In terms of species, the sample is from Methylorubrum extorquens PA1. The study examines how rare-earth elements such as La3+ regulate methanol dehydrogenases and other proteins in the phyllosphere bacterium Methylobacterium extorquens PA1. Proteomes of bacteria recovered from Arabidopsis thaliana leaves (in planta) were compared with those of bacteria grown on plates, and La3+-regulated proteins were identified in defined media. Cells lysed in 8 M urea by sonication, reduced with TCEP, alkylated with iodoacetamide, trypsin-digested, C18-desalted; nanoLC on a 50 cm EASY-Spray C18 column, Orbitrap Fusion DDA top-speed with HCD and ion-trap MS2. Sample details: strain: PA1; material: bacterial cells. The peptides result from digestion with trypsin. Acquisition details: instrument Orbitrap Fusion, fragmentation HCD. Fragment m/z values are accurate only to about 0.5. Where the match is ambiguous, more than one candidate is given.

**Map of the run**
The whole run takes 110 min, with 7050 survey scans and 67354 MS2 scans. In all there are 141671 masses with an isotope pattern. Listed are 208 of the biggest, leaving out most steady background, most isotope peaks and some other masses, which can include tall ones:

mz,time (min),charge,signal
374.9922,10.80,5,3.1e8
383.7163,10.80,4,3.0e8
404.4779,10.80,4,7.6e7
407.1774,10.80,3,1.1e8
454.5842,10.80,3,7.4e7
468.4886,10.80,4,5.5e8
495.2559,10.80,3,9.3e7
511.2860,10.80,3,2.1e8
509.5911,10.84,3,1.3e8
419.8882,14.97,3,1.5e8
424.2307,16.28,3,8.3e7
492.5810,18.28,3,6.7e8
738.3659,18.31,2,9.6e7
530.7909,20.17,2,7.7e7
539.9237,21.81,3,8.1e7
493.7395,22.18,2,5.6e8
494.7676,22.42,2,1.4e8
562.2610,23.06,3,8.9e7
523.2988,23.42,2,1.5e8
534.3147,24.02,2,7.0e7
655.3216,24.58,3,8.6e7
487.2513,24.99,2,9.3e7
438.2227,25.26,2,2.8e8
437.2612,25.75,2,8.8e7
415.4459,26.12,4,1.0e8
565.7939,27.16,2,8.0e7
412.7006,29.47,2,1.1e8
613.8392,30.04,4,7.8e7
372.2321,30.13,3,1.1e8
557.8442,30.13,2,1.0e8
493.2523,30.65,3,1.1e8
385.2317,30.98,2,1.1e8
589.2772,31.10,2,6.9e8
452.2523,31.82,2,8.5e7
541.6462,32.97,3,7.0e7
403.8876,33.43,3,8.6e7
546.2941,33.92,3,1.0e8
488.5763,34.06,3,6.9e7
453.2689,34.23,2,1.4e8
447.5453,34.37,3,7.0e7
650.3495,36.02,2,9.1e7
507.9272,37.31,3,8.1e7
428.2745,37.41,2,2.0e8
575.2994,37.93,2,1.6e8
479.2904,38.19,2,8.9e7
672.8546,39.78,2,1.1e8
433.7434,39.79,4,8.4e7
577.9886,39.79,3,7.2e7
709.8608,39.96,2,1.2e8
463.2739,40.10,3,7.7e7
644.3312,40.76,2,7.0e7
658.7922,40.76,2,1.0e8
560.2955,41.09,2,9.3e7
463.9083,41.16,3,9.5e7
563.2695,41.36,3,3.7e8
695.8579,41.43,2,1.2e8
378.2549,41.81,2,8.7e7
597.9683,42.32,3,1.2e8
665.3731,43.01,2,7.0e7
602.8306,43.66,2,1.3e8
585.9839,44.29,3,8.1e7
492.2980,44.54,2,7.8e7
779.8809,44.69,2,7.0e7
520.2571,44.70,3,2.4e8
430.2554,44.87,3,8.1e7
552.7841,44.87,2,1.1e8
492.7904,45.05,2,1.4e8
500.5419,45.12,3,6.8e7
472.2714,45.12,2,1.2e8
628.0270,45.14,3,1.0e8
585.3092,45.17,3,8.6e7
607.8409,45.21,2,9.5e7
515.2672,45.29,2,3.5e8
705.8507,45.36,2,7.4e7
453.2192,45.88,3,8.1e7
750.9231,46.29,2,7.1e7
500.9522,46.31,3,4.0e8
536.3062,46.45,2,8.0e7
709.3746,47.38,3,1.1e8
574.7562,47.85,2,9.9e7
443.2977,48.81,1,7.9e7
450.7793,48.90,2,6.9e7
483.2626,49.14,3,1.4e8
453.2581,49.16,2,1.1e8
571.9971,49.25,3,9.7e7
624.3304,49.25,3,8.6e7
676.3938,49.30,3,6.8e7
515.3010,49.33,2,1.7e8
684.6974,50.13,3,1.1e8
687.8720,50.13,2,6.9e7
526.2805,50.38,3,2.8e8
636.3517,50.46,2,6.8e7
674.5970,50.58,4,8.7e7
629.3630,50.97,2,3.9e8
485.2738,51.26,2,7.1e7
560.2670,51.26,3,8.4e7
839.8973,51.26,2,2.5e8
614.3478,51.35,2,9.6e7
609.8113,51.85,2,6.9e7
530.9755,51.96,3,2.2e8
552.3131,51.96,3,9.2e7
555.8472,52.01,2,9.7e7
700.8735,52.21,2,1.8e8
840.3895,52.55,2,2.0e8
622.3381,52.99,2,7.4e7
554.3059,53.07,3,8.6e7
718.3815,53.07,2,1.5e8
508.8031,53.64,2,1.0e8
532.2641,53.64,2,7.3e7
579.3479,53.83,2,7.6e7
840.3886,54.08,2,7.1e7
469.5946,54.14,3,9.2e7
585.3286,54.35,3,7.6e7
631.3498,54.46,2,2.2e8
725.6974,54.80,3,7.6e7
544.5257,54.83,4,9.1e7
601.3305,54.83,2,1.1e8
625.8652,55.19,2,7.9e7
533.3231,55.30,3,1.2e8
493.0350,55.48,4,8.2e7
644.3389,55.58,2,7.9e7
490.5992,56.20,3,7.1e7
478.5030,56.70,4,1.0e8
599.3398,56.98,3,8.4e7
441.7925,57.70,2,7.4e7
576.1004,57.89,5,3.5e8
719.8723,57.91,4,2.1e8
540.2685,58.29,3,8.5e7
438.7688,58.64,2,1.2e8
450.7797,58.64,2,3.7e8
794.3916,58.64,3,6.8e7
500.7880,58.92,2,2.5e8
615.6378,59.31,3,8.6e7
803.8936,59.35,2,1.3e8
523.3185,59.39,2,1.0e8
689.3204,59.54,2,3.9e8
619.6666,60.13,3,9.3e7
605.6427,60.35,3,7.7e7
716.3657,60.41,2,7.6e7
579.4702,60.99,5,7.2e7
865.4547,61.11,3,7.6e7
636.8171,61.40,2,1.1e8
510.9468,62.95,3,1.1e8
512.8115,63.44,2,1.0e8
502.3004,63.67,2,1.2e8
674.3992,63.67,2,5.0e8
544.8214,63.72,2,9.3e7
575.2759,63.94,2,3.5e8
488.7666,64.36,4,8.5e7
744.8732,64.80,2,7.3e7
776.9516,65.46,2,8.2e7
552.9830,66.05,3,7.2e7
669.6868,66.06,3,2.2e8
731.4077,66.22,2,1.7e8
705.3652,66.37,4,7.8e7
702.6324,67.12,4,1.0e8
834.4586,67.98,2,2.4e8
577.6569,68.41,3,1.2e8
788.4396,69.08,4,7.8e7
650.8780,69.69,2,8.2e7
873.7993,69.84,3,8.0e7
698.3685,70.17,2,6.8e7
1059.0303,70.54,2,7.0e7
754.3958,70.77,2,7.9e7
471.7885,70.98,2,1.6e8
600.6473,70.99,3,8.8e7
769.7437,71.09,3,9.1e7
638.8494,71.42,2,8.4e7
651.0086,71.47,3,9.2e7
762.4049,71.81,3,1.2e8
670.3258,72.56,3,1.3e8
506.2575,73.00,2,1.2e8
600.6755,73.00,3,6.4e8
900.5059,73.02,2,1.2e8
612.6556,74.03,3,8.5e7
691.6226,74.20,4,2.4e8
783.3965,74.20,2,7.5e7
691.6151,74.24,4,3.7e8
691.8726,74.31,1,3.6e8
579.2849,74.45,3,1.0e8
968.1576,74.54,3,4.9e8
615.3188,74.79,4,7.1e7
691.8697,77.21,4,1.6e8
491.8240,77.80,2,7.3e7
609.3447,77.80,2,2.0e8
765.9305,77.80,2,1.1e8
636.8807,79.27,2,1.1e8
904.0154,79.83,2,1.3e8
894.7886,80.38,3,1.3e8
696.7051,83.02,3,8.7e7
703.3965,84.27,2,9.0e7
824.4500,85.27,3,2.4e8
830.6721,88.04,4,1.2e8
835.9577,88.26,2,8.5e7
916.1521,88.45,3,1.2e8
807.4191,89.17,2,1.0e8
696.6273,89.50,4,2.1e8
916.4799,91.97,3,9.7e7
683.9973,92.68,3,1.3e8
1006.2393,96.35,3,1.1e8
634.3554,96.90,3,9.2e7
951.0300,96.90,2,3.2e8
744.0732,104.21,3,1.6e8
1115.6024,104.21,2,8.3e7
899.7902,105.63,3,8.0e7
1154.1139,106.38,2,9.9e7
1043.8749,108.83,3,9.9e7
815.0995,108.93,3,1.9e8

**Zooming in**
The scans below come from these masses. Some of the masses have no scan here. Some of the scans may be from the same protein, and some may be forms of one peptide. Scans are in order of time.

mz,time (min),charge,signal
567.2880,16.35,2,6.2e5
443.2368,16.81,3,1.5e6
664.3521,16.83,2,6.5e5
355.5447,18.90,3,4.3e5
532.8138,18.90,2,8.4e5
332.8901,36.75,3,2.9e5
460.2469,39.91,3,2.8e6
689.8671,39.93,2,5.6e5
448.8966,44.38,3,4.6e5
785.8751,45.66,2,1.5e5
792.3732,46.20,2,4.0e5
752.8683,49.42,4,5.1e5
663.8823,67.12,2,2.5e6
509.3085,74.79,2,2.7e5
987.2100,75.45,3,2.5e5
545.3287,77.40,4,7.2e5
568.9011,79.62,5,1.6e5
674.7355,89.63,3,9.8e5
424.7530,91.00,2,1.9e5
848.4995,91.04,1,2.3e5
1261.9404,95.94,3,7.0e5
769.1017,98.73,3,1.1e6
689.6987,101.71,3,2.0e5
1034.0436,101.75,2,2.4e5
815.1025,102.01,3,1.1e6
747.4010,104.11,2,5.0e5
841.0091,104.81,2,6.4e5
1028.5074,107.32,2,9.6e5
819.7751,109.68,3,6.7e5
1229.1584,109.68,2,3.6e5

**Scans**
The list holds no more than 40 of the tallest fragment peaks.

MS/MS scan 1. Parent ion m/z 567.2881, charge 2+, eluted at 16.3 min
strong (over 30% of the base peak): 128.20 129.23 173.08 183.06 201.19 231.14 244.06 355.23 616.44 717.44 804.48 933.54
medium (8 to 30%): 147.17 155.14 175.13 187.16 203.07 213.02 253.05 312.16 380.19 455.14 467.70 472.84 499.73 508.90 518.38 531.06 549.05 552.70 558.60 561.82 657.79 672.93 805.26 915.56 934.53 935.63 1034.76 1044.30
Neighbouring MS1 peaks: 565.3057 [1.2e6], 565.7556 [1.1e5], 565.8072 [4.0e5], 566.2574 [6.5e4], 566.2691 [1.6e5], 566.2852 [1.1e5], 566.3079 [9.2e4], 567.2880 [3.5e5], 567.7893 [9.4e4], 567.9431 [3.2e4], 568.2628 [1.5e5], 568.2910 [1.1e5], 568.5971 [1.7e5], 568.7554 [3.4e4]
Peaks accounted for: 147.17 -> y1, 244.06 -> y2, 616.44 -> y6, 717.44 -> y7, 804.48 -> y8, 933.54 -> y9, 201.19 -> b2, 518.38 -> b5, 129.23 -> y1-H2O, 355.23 -> y3-H2O, 915.56 -> y9-H2O, 508.90 -> y10-H2O++, 312.16 -> b3-H2O, 173.08 -> a2, 558.60 -> prec-H2O++, 934.53 -> y9 M+1
Putative peptide: VTESTGSVEPK - 0.99

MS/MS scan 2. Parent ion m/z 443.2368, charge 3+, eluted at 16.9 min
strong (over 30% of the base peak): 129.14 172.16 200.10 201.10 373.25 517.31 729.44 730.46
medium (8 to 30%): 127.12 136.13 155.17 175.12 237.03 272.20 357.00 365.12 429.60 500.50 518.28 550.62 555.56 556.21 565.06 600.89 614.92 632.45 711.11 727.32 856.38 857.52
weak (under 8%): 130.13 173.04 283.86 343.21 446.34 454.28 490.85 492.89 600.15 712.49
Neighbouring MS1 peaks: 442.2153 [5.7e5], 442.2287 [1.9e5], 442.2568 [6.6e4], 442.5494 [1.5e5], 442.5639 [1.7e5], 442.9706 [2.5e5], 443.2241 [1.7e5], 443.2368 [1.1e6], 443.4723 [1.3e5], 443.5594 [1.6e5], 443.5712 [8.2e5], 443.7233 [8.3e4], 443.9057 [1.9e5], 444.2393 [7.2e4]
Peaks accounted for: 175.12 -> y1, 272.20 -> y2, 343.21 -> y3, 565.06 -> y12++, 600.15 -> y13++, 200.10 -> b2, 172.16 -> a2
Putative peptide: QAAGPAVSTTTAPR - 0.85

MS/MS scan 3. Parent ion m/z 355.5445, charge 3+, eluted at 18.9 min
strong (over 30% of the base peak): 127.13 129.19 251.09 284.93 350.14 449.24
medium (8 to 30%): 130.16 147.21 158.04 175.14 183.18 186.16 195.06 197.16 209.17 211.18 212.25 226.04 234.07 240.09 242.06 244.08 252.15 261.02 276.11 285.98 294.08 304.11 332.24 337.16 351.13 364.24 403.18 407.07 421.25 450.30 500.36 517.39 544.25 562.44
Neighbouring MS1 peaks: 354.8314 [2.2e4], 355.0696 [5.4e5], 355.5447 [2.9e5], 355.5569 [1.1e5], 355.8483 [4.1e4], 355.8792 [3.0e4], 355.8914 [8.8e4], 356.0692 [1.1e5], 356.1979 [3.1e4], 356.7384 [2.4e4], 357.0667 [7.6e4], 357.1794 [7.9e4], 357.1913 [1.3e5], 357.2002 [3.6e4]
Peaks accounted for: 147.21 -> y1, 261.02 -> y2, 403.18 -> y4, 251.09 -> b2, 350.14 -> b3, 449.24 -> b4, 244.08 -> y2-NH3, 421.25 -> a4, 351.13 -> b3 M+1, 450.30 -> b4 M+1
Putative peptide: LHVVVNAANK - 0.99

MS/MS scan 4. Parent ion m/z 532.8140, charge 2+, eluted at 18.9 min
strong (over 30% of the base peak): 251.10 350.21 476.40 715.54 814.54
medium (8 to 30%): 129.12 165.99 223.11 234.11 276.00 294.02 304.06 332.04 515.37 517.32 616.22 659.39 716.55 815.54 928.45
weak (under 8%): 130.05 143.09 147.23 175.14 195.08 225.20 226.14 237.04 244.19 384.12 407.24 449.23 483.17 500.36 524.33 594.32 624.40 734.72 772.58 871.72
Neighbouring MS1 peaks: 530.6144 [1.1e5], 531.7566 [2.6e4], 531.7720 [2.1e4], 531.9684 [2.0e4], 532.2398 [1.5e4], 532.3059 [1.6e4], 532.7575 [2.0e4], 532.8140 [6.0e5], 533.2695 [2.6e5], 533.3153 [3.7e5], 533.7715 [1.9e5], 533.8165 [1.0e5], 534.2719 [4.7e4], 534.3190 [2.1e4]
Same neutral mass as scan 3, at another charge and at about the same time. Shared peaks include scan 3's b2, b3, b4 and y1.
Peaks accounted for: 147.23 -> y1, 517.32 -> y5, 616.22 -> y6, 715.54 -> y7, 814.54 -> y8, 476.40 -> y9++, 251.10 -> b2, 350.21 -> b3, 449.23 -> b4, 129.12 -> y1-H2O, 244.19 -> y2-NH3, 500.36 -> y5-NH3, 234.11 -> b2-NH3, 223.11 -> a2, 716.55 -> y7 M+1, 815.54 -> y8 M+1
Putative peptide: LHVVVNAANK - 0.99

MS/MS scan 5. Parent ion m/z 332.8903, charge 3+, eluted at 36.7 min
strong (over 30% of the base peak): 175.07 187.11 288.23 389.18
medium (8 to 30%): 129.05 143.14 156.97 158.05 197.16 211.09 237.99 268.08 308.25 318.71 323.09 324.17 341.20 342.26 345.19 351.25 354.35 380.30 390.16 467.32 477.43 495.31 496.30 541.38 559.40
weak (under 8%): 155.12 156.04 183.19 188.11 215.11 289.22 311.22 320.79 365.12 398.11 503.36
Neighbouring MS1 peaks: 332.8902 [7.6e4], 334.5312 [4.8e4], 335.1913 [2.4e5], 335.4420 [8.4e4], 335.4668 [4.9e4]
Peaks accounted for: 175.07 -> y1, 288.23 -> y2, 389.18 -> y3, 559.40 -> y5, 341.20 -> b3, 495.31 -> b5, 158.05 -> y1-NH3, 390.16 -> y3 M+1
Putative peptide: KVIPGITIR - 0.99

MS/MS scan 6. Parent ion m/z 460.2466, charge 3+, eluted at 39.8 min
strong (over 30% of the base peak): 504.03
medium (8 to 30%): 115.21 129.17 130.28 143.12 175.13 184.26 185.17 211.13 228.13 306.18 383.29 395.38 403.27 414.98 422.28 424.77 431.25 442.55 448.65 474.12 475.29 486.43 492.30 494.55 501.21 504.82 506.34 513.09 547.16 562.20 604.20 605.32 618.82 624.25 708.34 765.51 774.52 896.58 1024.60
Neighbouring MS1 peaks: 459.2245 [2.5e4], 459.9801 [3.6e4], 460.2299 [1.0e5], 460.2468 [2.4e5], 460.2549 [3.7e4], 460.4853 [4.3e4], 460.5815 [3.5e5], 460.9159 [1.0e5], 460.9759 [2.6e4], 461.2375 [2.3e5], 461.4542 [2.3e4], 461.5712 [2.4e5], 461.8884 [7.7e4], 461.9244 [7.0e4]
Peaks accounted for: 175.13 -> y1, 403.27 -> y3, 474.12 -> y4, 306.18 -> y5++, 708.34 -> y6, 765.51 -> y7, 383.29 -> y7++, 896.58 -> y8, 448.65 -> y8++, 1024.60 -> y9, 513.09 -> y9++, 562.20 -> y10++, 618.82 -> y11++, 143.12 -> b2, 504.03 -> y9-H2O++, 115.21 -> a2, 228.13 -> a3
Putative peptide: AALVQMGPHAIDR - 0.99

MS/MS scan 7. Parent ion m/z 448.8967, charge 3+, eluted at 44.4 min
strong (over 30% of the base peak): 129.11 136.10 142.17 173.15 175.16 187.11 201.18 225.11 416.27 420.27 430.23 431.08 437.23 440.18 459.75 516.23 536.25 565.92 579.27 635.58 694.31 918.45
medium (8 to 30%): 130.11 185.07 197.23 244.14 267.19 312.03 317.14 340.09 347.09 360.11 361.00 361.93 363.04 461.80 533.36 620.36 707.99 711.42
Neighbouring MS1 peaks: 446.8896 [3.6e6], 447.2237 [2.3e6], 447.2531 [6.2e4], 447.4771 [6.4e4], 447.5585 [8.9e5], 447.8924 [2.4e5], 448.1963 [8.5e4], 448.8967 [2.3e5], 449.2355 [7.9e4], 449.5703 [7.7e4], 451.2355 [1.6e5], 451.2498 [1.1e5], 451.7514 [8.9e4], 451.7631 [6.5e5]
Peaks accounted for: 175.16 -> y1, 317.14 -> y3, 579.27 -> y5, 694.31 -> y6, 416.27 -> y7++, 918.45 -> y8, 459.75 -> y8++, 516.23 -> y9++, 565.92 -> y10++, 430.23 -> y4-H2O, 197.23 -> b2-H2O, 187.11 -> a2
Putative peptide: LTVLSHDMMAAR - 0.99

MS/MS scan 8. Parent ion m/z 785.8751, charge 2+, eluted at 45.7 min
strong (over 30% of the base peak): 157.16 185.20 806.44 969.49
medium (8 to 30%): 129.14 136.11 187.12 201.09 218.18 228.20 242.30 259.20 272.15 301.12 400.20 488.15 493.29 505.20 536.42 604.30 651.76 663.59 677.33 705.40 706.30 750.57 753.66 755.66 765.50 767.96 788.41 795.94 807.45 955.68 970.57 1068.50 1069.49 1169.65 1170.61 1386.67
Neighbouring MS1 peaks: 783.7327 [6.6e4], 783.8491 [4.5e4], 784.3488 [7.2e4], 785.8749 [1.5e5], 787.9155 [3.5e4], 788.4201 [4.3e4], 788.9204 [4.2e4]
Peaks accounted for: 218.18 -> y2, 505.20 -> y5, 604.30 -> y6, 705.40 -> y7, 806.44 -> y8, 969.49 -> y9, 1068.50 -> y10, 1169.65 -> y11, 1386.67 -> y13, 750.57 -> y14++, 185.20 -> b2, 242.30 -> b3, 765.50 -> b7, 129.14 -> y1-H2O, 201.09 -> y2-NH3, 488.15 -> y5-NH3, 788.41 -> y8-H2O, 157.16 -> a2, 136.11 -> imm Y, 706.30 -> y7 M+1, 807.45 -> y8 M+1, 970.57 -> y9 M+1, 1069.49 -> y10 M+1, 1170.61 -> y11 M+1
Putative peptide: AIGC[Carbamidomethyl]TVYTTVGDDAK - 0.99

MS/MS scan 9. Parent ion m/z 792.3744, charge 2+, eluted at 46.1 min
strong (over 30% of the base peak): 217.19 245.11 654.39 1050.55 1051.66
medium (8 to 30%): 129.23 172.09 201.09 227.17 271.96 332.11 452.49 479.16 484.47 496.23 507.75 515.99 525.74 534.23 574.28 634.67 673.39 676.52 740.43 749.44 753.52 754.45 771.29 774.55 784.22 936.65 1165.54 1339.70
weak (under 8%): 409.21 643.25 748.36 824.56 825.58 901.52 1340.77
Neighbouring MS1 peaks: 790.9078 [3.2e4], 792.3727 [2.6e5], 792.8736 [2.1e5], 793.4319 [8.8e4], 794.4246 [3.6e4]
Peaks accounted for: 409.21 -> y3, 496.23 -> y4, 654.39 -> y6, 753.52 -> y7, 824.56 -> y8, 1050.55 -> y10, 525.74 -> y10++, 1165.54 -> y11, 1339.70 -> y13, 245.11 -> b2, 332.11 -> b3, 534.23 -> b5, 479.16 -> y4-NH3, 574.28 -> y11-H2O++, 227.17 -> b2-H2O, 217.19 -> a2, 1051.66 -> y10 M+1, 1340.77 -> y13 M+1
Putative peptide: MISSDPEAVSASAYR - 0.99

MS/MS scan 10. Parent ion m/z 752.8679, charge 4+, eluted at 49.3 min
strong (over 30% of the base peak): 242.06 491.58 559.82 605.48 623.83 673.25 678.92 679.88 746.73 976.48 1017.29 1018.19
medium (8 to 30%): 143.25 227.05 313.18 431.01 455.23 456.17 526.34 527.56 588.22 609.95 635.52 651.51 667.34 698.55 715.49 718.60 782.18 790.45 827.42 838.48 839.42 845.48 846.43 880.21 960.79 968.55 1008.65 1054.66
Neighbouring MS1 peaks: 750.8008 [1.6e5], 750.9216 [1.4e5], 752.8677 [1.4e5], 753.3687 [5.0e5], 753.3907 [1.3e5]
Peaks accounted for: 456.17 -> y4, 698.55 -> y6, 746.73 -> y14++, 839.42 -> y16++, 968.55 -> y19++, 1017.29 -> y20++, 143.25 -> b2, 845.48 -> b9, 976.48 -> b10, 526.34 -> b6-H2O, 827.42 -> b9-H2O
Putative peptide: AADKASAETMPGSNVSPEVLGAVQNQHSGR - 0.90

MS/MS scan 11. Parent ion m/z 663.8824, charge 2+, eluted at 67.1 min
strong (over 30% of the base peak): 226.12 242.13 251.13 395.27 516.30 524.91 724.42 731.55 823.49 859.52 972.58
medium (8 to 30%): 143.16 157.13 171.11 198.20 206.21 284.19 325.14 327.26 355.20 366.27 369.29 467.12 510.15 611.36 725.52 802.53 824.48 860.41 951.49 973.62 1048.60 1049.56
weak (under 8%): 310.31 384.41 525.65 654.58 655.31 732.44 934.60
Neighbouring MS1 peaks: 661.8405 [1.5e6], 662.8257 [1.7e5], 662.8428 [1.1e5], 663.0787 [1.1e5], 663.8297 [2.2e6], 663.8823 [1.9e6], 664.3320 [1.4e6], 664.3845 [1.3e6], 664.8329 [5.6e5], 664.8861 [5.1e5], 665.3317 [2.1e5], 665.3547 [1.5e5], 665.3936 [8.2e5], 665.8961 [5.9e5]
Peaks accounted for: 731.55 -> y6, 366.27 -> y6++, 802.53 -> y7, 859.52 -> y8, 972.58 -> y9, 171.11 -> b2, 242.13 -> b3, 355.20 -> b4, 157.13 -> y1-H2O, 143.16 -> a2, 327.26 -> a4, 732.44 -> y6 M+1, 860.41 -> y8 M+1, 973.62 -> y9 M+1
Putative peptide: AVAILGAPC[Carbamidomethyl]LVSR - 0.99

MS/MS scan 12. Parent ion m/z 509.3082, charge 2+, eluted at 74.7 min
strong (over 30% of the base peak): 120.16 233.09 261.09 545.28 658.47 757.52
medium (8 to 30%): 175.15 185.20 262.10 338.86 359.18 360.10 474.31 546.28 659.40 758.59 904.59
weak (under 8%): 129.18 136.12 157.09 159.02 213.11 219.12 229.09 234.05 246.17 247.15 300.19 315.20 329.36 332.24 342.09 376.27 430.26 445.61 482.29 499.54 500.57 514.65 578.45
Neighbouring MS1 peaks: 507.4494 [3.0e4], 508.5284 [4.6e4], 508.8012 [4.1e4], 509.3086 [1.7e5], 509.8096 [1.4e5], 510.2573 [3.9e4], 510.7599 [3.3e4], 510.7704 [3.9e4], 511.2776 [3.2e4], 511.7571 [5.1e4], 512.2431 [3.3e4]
Peaks accounted for: 175.15 -> y1, 246.17 -> y2, 359.18 -> y3, 474.31 -> y4, 545.28 -> y5, 658.47 -> y6, 757.52 -> y7, 904.59 -> y8, 261.09 -> b2, 659.40 -> b6, 157.09 -> y1-H2O, 233.09 -> a2, 332.24 -> a3, 120.16 -> imm F, 546.28 -> y5 M+1, 758.59 -> y7 M+1
Putative peptide: LFVLADLAR - 0.99

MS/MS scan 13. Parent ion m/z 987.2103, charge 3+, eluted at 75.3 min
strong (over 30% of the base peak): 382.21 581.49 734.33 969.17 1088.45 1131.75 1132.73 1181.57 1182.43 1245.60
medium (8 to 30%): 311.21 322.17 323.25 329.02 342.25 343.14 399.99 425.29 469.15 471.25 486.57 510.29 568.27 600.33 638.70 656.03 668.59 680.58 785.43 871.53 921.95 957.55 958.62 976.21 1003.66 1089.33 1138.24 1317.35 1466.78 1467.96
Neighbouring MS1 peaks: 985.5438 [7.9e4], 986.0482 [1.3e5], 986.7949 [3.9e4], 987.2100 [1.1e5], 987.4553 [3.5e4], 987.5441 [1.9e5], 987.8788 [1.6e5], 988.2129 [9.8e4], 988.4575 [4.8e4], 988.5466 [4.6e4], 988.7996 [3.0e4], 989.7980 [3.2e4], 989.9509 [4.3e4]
Peaks accounted for: 425.29 -> y3, 1466.78 -> y13, 734.33 -> y13++, 1088.45 -> y21++, 1131.75 -> y22++, 1181.57 -> y23++, 1245.60 -> y25++, 958.62 -> y29+++, 329.02 -> b3, 399.99 -> b4, 471.25 -> b5, 785.43 -> b9, 311.21 -> b3-H2O, 382.21 -> b4-H2O, 510.29 -> b6-H2O
Putative peptide: SLQAAGAVSPAAPVSADPLAQTPLHALHLR - 0.90

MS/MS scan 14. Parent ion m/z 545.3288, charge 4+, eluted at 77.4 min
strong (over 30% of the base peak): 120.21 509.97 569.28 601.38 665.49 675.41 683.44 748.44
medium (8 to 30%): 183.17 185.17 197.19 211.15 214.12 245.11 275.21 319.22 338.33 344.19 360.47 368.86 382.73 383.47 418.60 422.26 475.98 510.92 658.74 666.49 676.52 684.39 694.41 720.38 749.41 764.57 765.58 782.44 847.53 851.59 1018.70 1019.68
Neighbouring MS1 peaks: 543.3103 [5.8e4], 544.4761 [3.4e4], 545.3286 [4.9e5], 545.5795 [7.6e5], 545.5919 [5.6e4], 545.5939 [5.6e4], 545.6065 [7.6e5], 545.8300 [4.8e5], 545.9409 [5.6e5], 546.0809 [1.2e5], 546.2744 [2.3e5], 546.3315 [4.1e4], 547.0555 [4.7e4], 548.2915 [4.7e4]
Peaks accounted for: 675.41 -> y6, 338.33 -> y6++, 1018.70 -> y9, 509.97 -> y9++, 658.74 -> y12++, 665.49 -> b6, 764.57 -> b7, 382.73 -> b7++, 475.98 -> b9++, 120.21 -> imm F, 676.52 -> y6 M+1, 1019.68 -> y9 M+1
Putative peptide: GQRLPLVVSPLPFVPAGFKR - 0.90

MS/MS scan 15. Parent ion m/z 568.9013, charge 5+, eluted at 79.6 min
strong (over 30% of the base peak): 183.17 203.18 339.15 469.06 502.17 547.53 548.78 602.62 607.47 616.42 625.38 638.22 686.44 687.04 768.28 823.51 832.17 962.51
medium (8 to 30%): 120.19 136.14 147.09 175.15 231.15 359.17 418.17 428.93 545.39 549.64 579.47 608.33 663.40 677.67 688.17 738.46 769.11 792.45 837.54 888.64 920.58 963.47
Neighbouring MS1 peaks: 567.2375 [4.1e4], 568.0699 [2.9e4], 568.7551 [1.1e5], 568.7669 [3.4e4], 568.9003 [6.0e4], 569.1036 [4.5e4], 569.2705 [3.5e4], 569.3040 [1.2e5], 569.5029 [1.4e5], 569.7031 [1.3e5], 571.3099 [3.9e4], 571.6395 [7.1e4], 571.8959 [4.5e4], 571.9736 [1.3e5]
Peaks accounted for: 175.15 -> y1, 663.40 -> y5, 792.45 -> y6, 920.58 -> y7, 602.62 -> y10++, 686.44 -> y12++, 768.28 -> y13++, 832.17 -> y14++, 888.64 -> y15++, 625.38 -> y16+++, 231.15 -> b2, 837.54 -> b8, 203.18 -> a2, 738.46 -> a7, 120.19 -> imm F, 136.14 -> imm Y
Putative peptide: MVPFAGYAMPLQYPAGLLKEHLHTR - 0.99

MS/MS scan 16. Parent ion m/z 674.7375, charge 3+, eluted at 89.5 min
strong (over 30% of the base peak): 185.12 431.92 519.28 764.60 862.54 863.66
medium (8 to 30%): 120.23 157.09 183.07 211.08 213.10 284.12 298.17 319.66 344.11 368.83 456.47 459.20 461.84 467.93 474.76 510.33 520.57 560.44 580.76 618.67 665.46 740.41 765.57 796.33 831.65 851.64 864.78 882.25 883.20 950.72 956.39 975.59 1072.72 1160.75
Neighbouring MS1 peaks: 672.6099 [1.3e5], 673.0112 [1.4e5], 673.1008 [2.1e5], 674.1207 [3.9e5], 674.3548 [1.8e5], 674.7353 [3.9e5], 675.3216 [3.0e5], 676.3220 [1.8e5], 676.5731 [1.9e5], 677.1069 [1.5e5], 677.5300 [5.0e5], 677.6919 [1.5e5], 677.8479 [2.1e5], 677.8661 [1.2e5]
Compared with scan 14, this peptide measures about 156.10 Da lighter. Shared peaks include that scan's b6 and b7. Moved by the same mass, divided by the ion's charge: scan 14's y6 to 519.28 (y5 here), y9 to 862.54 (y8 here), y9++ to 431.92 (y8++ here).
Peaks accounted for: 519.28 -> y5, 765.57 -> y7, 862.54 -> y8, 431.92 -> y8++, 975.59 -> y9, 1072.72 -> y10, 665.46 -> b6, 764.60 -> b7, 950.72 -> b9, 1160.75 -> b11, 580.76 -> y11++ or b11++, 120.23 -> imm F
Putative peptide: GQRLPLVVSPLPFVPAGFK - 0.99

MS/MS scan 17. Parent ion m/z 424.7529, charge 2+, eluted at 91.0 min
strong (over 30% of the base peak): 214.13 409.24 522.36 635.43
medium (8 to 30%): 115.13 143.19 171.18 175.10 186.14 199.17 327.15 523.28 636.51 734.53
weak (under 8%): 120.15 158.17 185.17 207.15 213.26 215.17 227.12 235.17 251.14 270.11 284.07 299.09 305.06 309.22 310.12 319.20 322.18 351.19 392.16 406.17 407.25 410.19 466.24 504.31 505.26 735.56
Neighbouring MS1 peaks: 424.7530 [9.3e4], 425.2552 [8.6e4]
Peaks accounted for: 175.10 -> y1, 322.18 -> y2, 409.24 -> y3, 522.36 -> y4, 213.26 -> b2, 327.15 -> b3, 158.17 -> y1-NH3, 392.16 -> y3-NH3, 504.31 -> y4-H2O, 505.26 -> y4-NH3, 309.22 -> b3-H2O, 310.12 -> b3-NH3, 185.17 -> a2, 120.15 -> imm F, 410.19 -> y3 M+1, 523.28 -> y4 M+1
Putative peptide: VINLSFR - 0.99

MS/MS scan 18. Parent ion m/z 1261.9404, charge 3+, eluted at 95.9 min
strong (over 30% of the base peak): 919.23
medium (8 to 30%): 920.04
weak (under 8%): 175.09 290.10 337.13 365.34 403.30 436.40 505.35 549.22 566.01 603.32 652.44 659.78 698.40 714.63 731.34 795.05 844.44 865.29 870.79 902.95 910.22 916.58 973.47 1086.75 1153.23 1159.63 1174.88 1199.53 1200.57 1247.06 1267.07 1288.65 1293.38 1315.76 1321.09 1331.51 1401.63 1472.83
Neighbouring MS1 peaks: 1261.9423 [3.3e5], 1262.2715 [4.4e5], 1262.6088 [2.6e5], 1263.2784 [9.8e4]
Peaks accounted for: 175.09 -> y1, 290.10 -> y2, 403.30 -> y3, 603.32 -> y5, 731.34 -> y6, 844.44 -> y7, 973.47 -> y8, 1159.63 -> y10, 1288.65 -> y11, 1401.63 -> y12, 1472.83 -> y13, 919.23 -> y17++, 1199.53 -> b12, 1200.57 -> b12 M+1
Putative peptide: VTTFGESHGVALGC[Carbamidomethyl]VVDGC[Carbamidomethyl]PPGLALEADEIQAELDR at M+1 - 0.80 / VTTFGESHGVALGC[Carbamidomethyl]VVDGC[Carbamidomethyl]PPGLALEAEDIQAELDR at M+1 - 0.10
Different peptides fit this precursor.

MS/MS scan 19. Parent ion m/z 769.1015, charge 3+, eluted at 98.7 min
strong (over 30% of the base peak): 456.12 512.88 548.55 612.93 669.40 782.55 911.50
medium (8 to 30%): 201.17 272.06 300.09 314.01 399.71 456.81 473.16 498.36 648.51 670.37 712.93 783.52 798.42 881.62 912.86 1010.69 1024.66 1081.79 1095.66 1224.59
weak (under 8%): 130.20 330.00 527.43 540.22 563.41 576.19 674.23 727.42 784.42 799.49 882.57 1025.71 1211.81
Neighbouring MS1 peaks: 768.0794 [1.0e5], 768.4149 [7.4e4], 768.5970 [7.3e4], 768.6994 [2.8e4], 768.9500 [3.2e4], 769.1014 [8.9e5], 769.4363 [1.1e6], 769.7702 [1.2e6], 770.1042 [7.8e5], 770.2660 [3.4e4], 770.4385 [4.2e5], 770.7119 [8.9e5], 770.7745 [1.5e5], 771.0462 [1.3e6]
Peaks accounted for: 473.16 -> y5, 669.40 -> y7, 782.55 -> y8, 881.62 -> y9, 1010.69 -> y10, 1081.79 -> y11, 527.43 -> b5, 300.09 -> b6++, 727.42 -> b7, 798.42 -> b8, 399.71 -> b8++, 911.50 -> b9, 456.12 -> b9++, 1024.66 -> b10, 512.88 -> b10++, 1095.66 -> b11, 548.55 -> b11++, 1224.59 -> b12, 612.93 -> b12++, 648.51 -> b13++, 712.93 -> b14++, 670.37 -> y7 M+1, 783.52 -> y8 M+1, 799.49 -> b8 M+1, 882.57 -> y9 M+1, 1025.71 -> b10 M+1
Putative peptide: RAEAVAEALLAEAEVLPVGLGAR - 0.99

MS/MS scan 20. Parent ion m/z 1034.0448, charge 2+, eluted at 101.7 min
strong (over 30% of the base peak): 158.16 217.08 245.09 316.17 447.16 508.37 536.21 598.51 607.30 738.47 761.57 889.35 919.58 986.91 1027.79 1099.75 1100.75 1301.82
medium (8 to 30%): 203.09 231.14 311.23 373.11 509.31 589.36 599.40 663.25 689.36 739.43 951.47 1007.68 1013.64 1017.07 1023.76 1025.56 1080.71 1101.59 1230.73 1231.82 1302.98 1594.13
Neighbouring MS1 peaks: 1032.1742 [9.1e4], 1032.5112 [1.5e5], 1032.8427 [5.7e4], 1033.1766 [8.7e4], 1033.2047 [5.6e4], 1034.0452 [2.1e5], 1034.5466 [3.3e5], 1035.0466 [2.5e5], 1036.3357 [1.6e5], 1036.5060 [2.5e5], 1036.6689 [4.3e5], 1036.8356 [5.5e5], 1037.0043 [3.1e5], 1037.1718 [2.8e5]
Peaks accounted for: 598.51 -> y6, 761.57 -> y7, 1099.75 -> y10, 1230.73 -> y11, 1301.82 -> y12, 231.14 -> b2, 311.23 -> b3-NH3, 951.47 -> b9-NH3, 203.09 -> a2, 738.47 -> a7, 1231.82 -> y11 M+1, 1302.98 -> y12 M+1
Putative peptide: MVPFAGYAMPLQYPAGLLK - 0.90

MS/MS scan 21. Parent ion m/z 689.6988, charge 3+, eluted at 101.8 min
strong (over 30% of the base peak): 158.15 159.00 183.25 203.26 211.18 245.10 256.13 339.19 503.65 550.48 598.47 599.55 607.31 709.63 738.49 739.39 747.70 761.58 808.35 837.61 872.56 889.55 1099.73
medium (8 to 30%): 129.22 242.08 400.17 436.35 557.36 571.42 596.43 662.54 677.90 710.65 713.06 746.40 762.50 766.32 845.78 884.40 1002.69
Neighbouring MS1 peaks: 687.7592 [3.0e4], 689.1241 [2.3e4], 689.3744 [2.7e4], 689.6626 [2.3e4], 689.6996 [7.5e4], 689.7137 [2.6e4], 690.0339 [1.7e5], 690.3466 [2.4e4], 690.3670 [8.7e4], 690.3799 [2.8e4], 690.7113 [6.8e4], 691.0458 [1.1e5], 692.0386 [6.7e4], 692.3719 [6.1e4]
Peaks accounted for: 598.47 -> y6, 889.55 -> y8, 1002.69 -> y9, 1099.73 -> y10, 550.48 -> y10++, 766.32 -> b7, 837.61 -> b8, 129.22 -> y1-H2O, 872.56 -> y8-NH3, 203.26 -> a2, 761.58 -> y7 or y14++, 599.55 -> y6 M+1
Putative peptide: MVPFAGYAMPLQYPAGLLK - 0.90

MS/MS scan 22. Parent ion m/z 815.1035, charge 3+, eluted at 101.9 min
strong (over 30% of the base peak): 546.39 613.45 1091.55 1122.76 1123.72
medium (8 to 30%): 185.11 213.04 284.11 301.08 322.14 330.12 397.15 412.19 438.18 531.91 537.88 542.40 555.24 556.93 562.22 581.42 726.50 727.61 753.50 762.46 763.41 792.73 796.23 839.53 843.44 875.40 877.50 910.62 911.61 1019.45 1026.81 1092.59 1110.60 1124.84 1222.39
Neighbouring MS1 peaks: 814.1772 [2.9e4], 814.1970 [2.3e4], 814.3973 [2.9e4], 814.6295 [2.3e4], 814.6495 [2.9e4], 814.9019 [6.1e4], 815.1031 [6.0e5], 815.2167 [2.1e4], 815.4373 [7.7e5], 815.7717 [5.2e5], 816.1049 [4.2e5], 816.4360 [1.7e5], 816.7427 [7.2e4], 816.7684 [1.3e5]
Peaks accounted for: 301.08 -> y3, 542.40 -> y5, 613.45 -> y6, 726.50 -> y7, 839.53 -> y8, 910.62 -> y9, 1122.76 -> y11, 562.22 -> y11++, 322.14 -> b3, 762.46 -> b7, 877.50 -> b8, 555.24 -> b10++, 412.19 -> y4-NH3, 546.39 -> b10-H2O++, 1091.55 -> b10-H2O or b21-H2O++, 763.41 -> b7 M+1, 1123.72 -> y11 M+1
Putative peptide: AHLPDDIDMTLVPDALIALQGPK - 0.99

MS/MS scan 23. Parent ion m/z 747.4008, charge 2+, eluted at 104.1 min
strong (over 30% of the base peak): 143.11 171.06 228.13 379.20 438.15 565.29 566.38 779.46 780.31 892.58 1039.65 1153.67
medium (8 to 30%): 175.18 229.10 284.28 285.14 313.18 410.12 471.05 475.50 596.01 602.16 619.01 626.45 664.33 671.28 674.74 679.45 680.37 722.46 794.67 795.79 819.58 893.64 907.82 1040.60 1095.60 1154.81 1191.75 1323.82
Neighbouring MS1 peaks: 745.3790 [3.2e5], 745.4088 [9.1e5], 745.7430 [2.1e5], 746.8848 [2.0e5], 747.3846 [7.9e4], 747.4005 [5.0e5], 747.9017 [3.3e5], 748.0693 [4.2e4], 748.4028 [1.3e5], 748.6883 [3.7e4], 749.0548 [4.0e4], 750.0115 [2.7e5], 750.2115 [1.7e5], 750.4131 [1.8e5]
Peaks accounted for: 175.18 -> y1, 379.20 -> y3, 565.29 -> y4, 664.33 -> y5, 779.46 -> y6, 892.58 -> y7, 1039.65 -> y8, 1153.67 -> y9, 1323.82 -> y11, 171.06 -> b2, 228.13 -> b3, 602.16 -> b6, 143.11 -> a2, 313.18 -> a4, 438.15 -> b5-NH3 or y7-H2O++, 780.31 -> y6 M+1, 893.64 -> y7 M+1, 1040.60 -> y8 M+1, 1154.81 -> y9 M+1
Putative peptide: AVGLNFIDVWGFR - 0.99

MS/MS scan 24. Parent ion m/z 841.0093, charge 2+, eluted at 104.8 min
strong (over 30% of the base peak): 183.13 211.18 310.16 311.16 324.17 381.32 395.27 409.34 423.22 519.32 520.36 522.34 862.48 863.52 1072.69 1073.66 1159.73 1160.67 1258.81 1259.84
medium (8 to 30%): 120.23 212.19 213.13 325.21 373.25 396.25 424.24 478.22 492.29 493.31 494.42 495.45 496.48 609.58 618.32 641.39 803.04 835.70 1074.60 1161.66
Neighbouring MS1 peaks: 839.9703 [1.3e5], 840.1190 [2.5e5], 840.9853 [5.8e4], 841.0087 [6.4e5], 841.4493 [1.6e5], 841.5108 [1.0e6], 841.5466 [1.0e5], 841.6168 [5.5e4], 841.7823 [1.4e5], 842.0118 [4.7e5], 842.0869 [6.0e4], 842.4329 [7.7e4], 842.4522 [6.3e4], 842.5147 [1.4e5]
Against scan 16, this peptide measures about 341.19 Da lighter. Recurring here: that scan's y5, y8 and y10. Moved by the same mass: scan 16's b6 to 324.17 (b3 here), b7 to 423.22 (b4 here), b9 to 609.58 (b6 here).
Peaks accounted for: 519.32 -> y5, 618.32 -> y6, 862.48 -> y8, 1072.69 -> y10, 1159.73 -> y11, 1258.81 -> y12, 211.18 -> b2, 324.17 -> b3, 423.22 -> b4, 522.34 -> b5, 609.58 -> b6, 1259.84 -> b12, 183.13 -> a2, 494.42 -> a5, 120.23 -> imm F, 424.24 -> b4 M+1, 520.36 -> y5 M+1
Putative peptide: LPLVVSPLPFVPAGFK - 0.99

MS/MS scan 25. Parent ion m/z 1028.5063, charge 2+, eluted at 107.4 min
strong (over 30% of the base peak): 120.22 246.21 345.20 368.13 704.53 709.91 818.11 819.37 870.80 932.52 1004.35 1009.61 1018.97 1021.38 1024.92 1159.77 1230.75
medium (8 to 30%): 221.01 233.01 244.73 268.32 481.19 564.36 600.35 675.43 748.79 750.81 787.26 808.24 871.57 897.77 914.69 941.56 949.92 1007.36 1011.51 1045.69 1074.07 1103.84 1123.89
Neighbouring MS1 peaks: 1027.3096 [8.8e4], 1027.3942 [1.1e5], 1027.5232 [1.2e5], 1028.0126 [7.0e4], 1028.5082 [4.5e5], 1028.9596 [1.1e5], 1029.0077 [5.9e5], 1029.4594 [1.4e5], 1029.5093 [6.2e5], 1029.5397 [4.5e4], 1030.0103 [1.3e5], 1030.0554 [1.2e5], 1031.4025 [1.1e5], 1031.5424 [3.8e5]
Peaks accounted for: 246.21 -> y2, 345.20 -> y3, 704.53 -> y6, 819.37 -> y7, 932.52 -> y8, 1045.69 -> y9, 1159.77 -> y11, 1230.75 -> y12, 221.01 -> b2, 368.13 -> b3, 481.19 -> b4, 1011.51 -> b10, 564.36 -> b5-H2O, 808.24 -> b7-H2O, 120.22 -> imm F
Putative peptide: YGFLTDEAGGILDDLMVAR - 0.99

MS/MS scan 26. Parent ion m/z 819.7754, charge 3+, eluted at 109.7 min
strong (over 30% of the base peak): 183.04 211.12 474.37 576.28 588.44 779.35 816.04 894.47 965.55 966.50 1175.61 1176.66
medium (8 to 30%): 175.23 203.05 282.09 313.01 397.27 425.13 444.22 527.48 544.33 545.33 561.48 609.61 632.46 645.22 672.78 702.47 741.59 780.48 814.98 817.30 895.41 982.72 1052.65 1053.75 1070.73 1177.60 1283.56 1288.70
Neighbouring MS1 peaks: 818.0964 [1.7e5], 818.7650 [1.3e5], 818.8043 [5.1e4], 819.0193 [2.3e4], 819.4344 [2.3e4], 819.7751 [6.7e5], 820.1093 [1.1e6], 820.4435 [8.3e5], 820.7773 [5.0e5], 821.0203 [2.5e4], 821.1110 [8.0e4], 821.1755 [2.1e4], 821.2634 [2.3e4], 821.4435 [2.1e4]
Peaks accounted for: 175.23 -> y1, 474.37 -> y4, 561.48 -> y5, 632.46 -> y6, 779.35 -> y7, 894.47 -> y8, 965.55 -> y9, 1175.61 -> y11, 588.44 -> y11++, 1288.70 -> y12, 645.22 -> y12++, 203.05 -> b2, 444.22 -> b5, 545.33 -> b6, 741.59 -> b8, 1070.73 -> b11, 544.33 -> y5-NH3, 1052.65 -> b11-H2O, 576.28 -> b12-H2O++, 780.48 -> y7 M+1, 895.41 -> y8 M+1, 966.50 -> y9 M+1, 1176.66 -> y11 M+1
Putative peptide: MAAGLTPVIDTVLPLADFASGLER - 0.99

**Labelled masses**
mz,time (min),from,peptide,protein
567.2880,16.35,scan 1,VTESTGSVEPK,Photosystem reaction center subunit H (A0A1S1P0L6)
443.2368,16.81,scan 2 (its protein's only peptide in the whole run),QAAGPAVSTTTAPR,Uncharacterized protein (A0AAX3WE73) (rests on one peptide)
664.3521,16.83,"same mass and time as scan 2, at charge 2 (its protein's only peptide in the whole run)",QAAGPAVSTTTAPR,Uncharacterized protein (A0AAX3WE73) (rests on one peptide)
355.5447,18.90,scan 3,LHVVVNAANK,gcvT
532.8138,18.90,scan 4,LHVVVNAANK,gcvT
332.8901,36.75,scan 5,KVIPGITIR,aroC
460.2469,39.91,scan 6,AALVQMGPHAIDR,aroC
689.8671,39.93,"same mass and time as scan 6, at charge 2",AALVQMGPHAIDR,aroC
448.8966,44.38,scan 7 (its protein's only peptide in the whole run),LTVLSHDMMAAR,Uncharacterized protein (A0A1S1P486) (rests on one peptide)
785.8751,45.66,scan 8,AIGC[Carbamidomethyl]TVYTTVGDDAK,Zinc-binding dehydrogenase (A0AAX3WEH0)
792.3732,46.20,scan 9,MISSDPEAVSASAYR,rutF2
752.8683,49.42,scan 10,AADKASAETMPGSNVSPEVLGAVQNQHSGR,Photosystem reaction center subunit H (A0A1S1P0L6)
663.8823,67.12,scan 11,AVAILGAPC[Carbamidomethyl]LVSR,gcvT
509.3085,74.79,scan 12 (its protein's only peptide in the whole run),LFVLADLAR,Polysaccharide biosynthesis enzyme WcbI domain-containing protein (A0A1S1PAU5) (rests on one peptide)
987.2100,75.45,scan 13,SLQAAGAVSPAAPVSADPLAQTPLHALHLR,a variant or close relative of gcvT
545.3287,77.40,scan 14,GQRLPLVVSPLPFVPAGFKR,gcvT
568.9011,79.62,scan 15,MVPFAGYAMPLQYPAGLLKEHLHTR,gcvT
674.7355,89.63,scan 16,GQRLPLVVSPLPFVPAGFK,gcvT
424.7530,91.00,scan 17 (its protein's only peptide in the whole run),VINLSFR,Uncharacterized protein (A0AAX3WCE9) (rests on one peptide)
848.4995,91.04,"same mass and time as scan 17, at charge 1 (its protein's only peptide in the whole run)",VINLSFR,Uncharacterized protein (A0AAX3WCE9) (rests on one peptide)
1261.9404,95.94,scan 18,VTTFGESHGVALGC[Carbamidomethyl]VVDGC[Carbamidomethyl]PPGLALEADEIQAELDR at M+1 (uncertain),"aroC, if the peptide is right"
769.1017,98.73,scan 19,RAEAVAEALLAEAEVLPVGLGAR,gcvT
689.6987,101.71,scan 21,MVPFAGYAMPLQYPAGLLK,gcvT
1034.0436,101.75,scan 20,MVPFAGYAMPLQYPAGLLK,gcvT
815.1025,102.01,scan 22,AHLPDDIDMTLVPDALIALQGPK,gcvT
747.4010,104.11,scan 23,AVGLNFIDVWGFR,Zinc-binding dehydrogenase (A0AAX3WEH0)
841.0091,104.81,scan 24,LPLVVSPLPFVPAGFK,gcvT
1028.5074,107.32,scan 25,YGFLTDEAGGILDDLMVAR,gcvT
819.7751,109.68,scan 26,MAAGLTPVIDTVLPLADFASGLER,Zinc-binding dehydrogenase (A0AAX3WEH0)
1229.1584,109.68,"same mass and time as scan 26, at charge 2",MAAGLTPVIDTVLPLADFASGLER,Zinc-binding dehydrogenase (A0AAX3WEH0)

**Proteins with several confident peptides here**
- Scans 1 and 10: 2 peptides of Photosystem reaction center subunit H (BK022_23805, A0A1S1P0L6, Methylorubrum extorquens). These scans cover residues 134-174 of its 214 residues.
- Scans 3, 4, 11, 13, 14, 15, 16, 19, 20, 21, 22, 24 and 25: 11 peptides of aminomethyltransferase (gcvT, A0A2N9AXB7, Methylorubrum extorquens) or of its close relatives.
- Scans 5 and 6: 2 peptides of Chorismate synthase (aroC, A9W6U7, Methylorubrum extorquens). These scans cover residues 150-171 of its 366 residues. Scan 18 may belong here too.
- Scans 8, 23 and 26: 3 peptides of Zinc-binding dehydrogenase (KEC54_26065, A0AAX3WEH0, Methylorubrum extorquens). These scans cover residues 34-46, 188-202 and 303-326 of its 340 residues.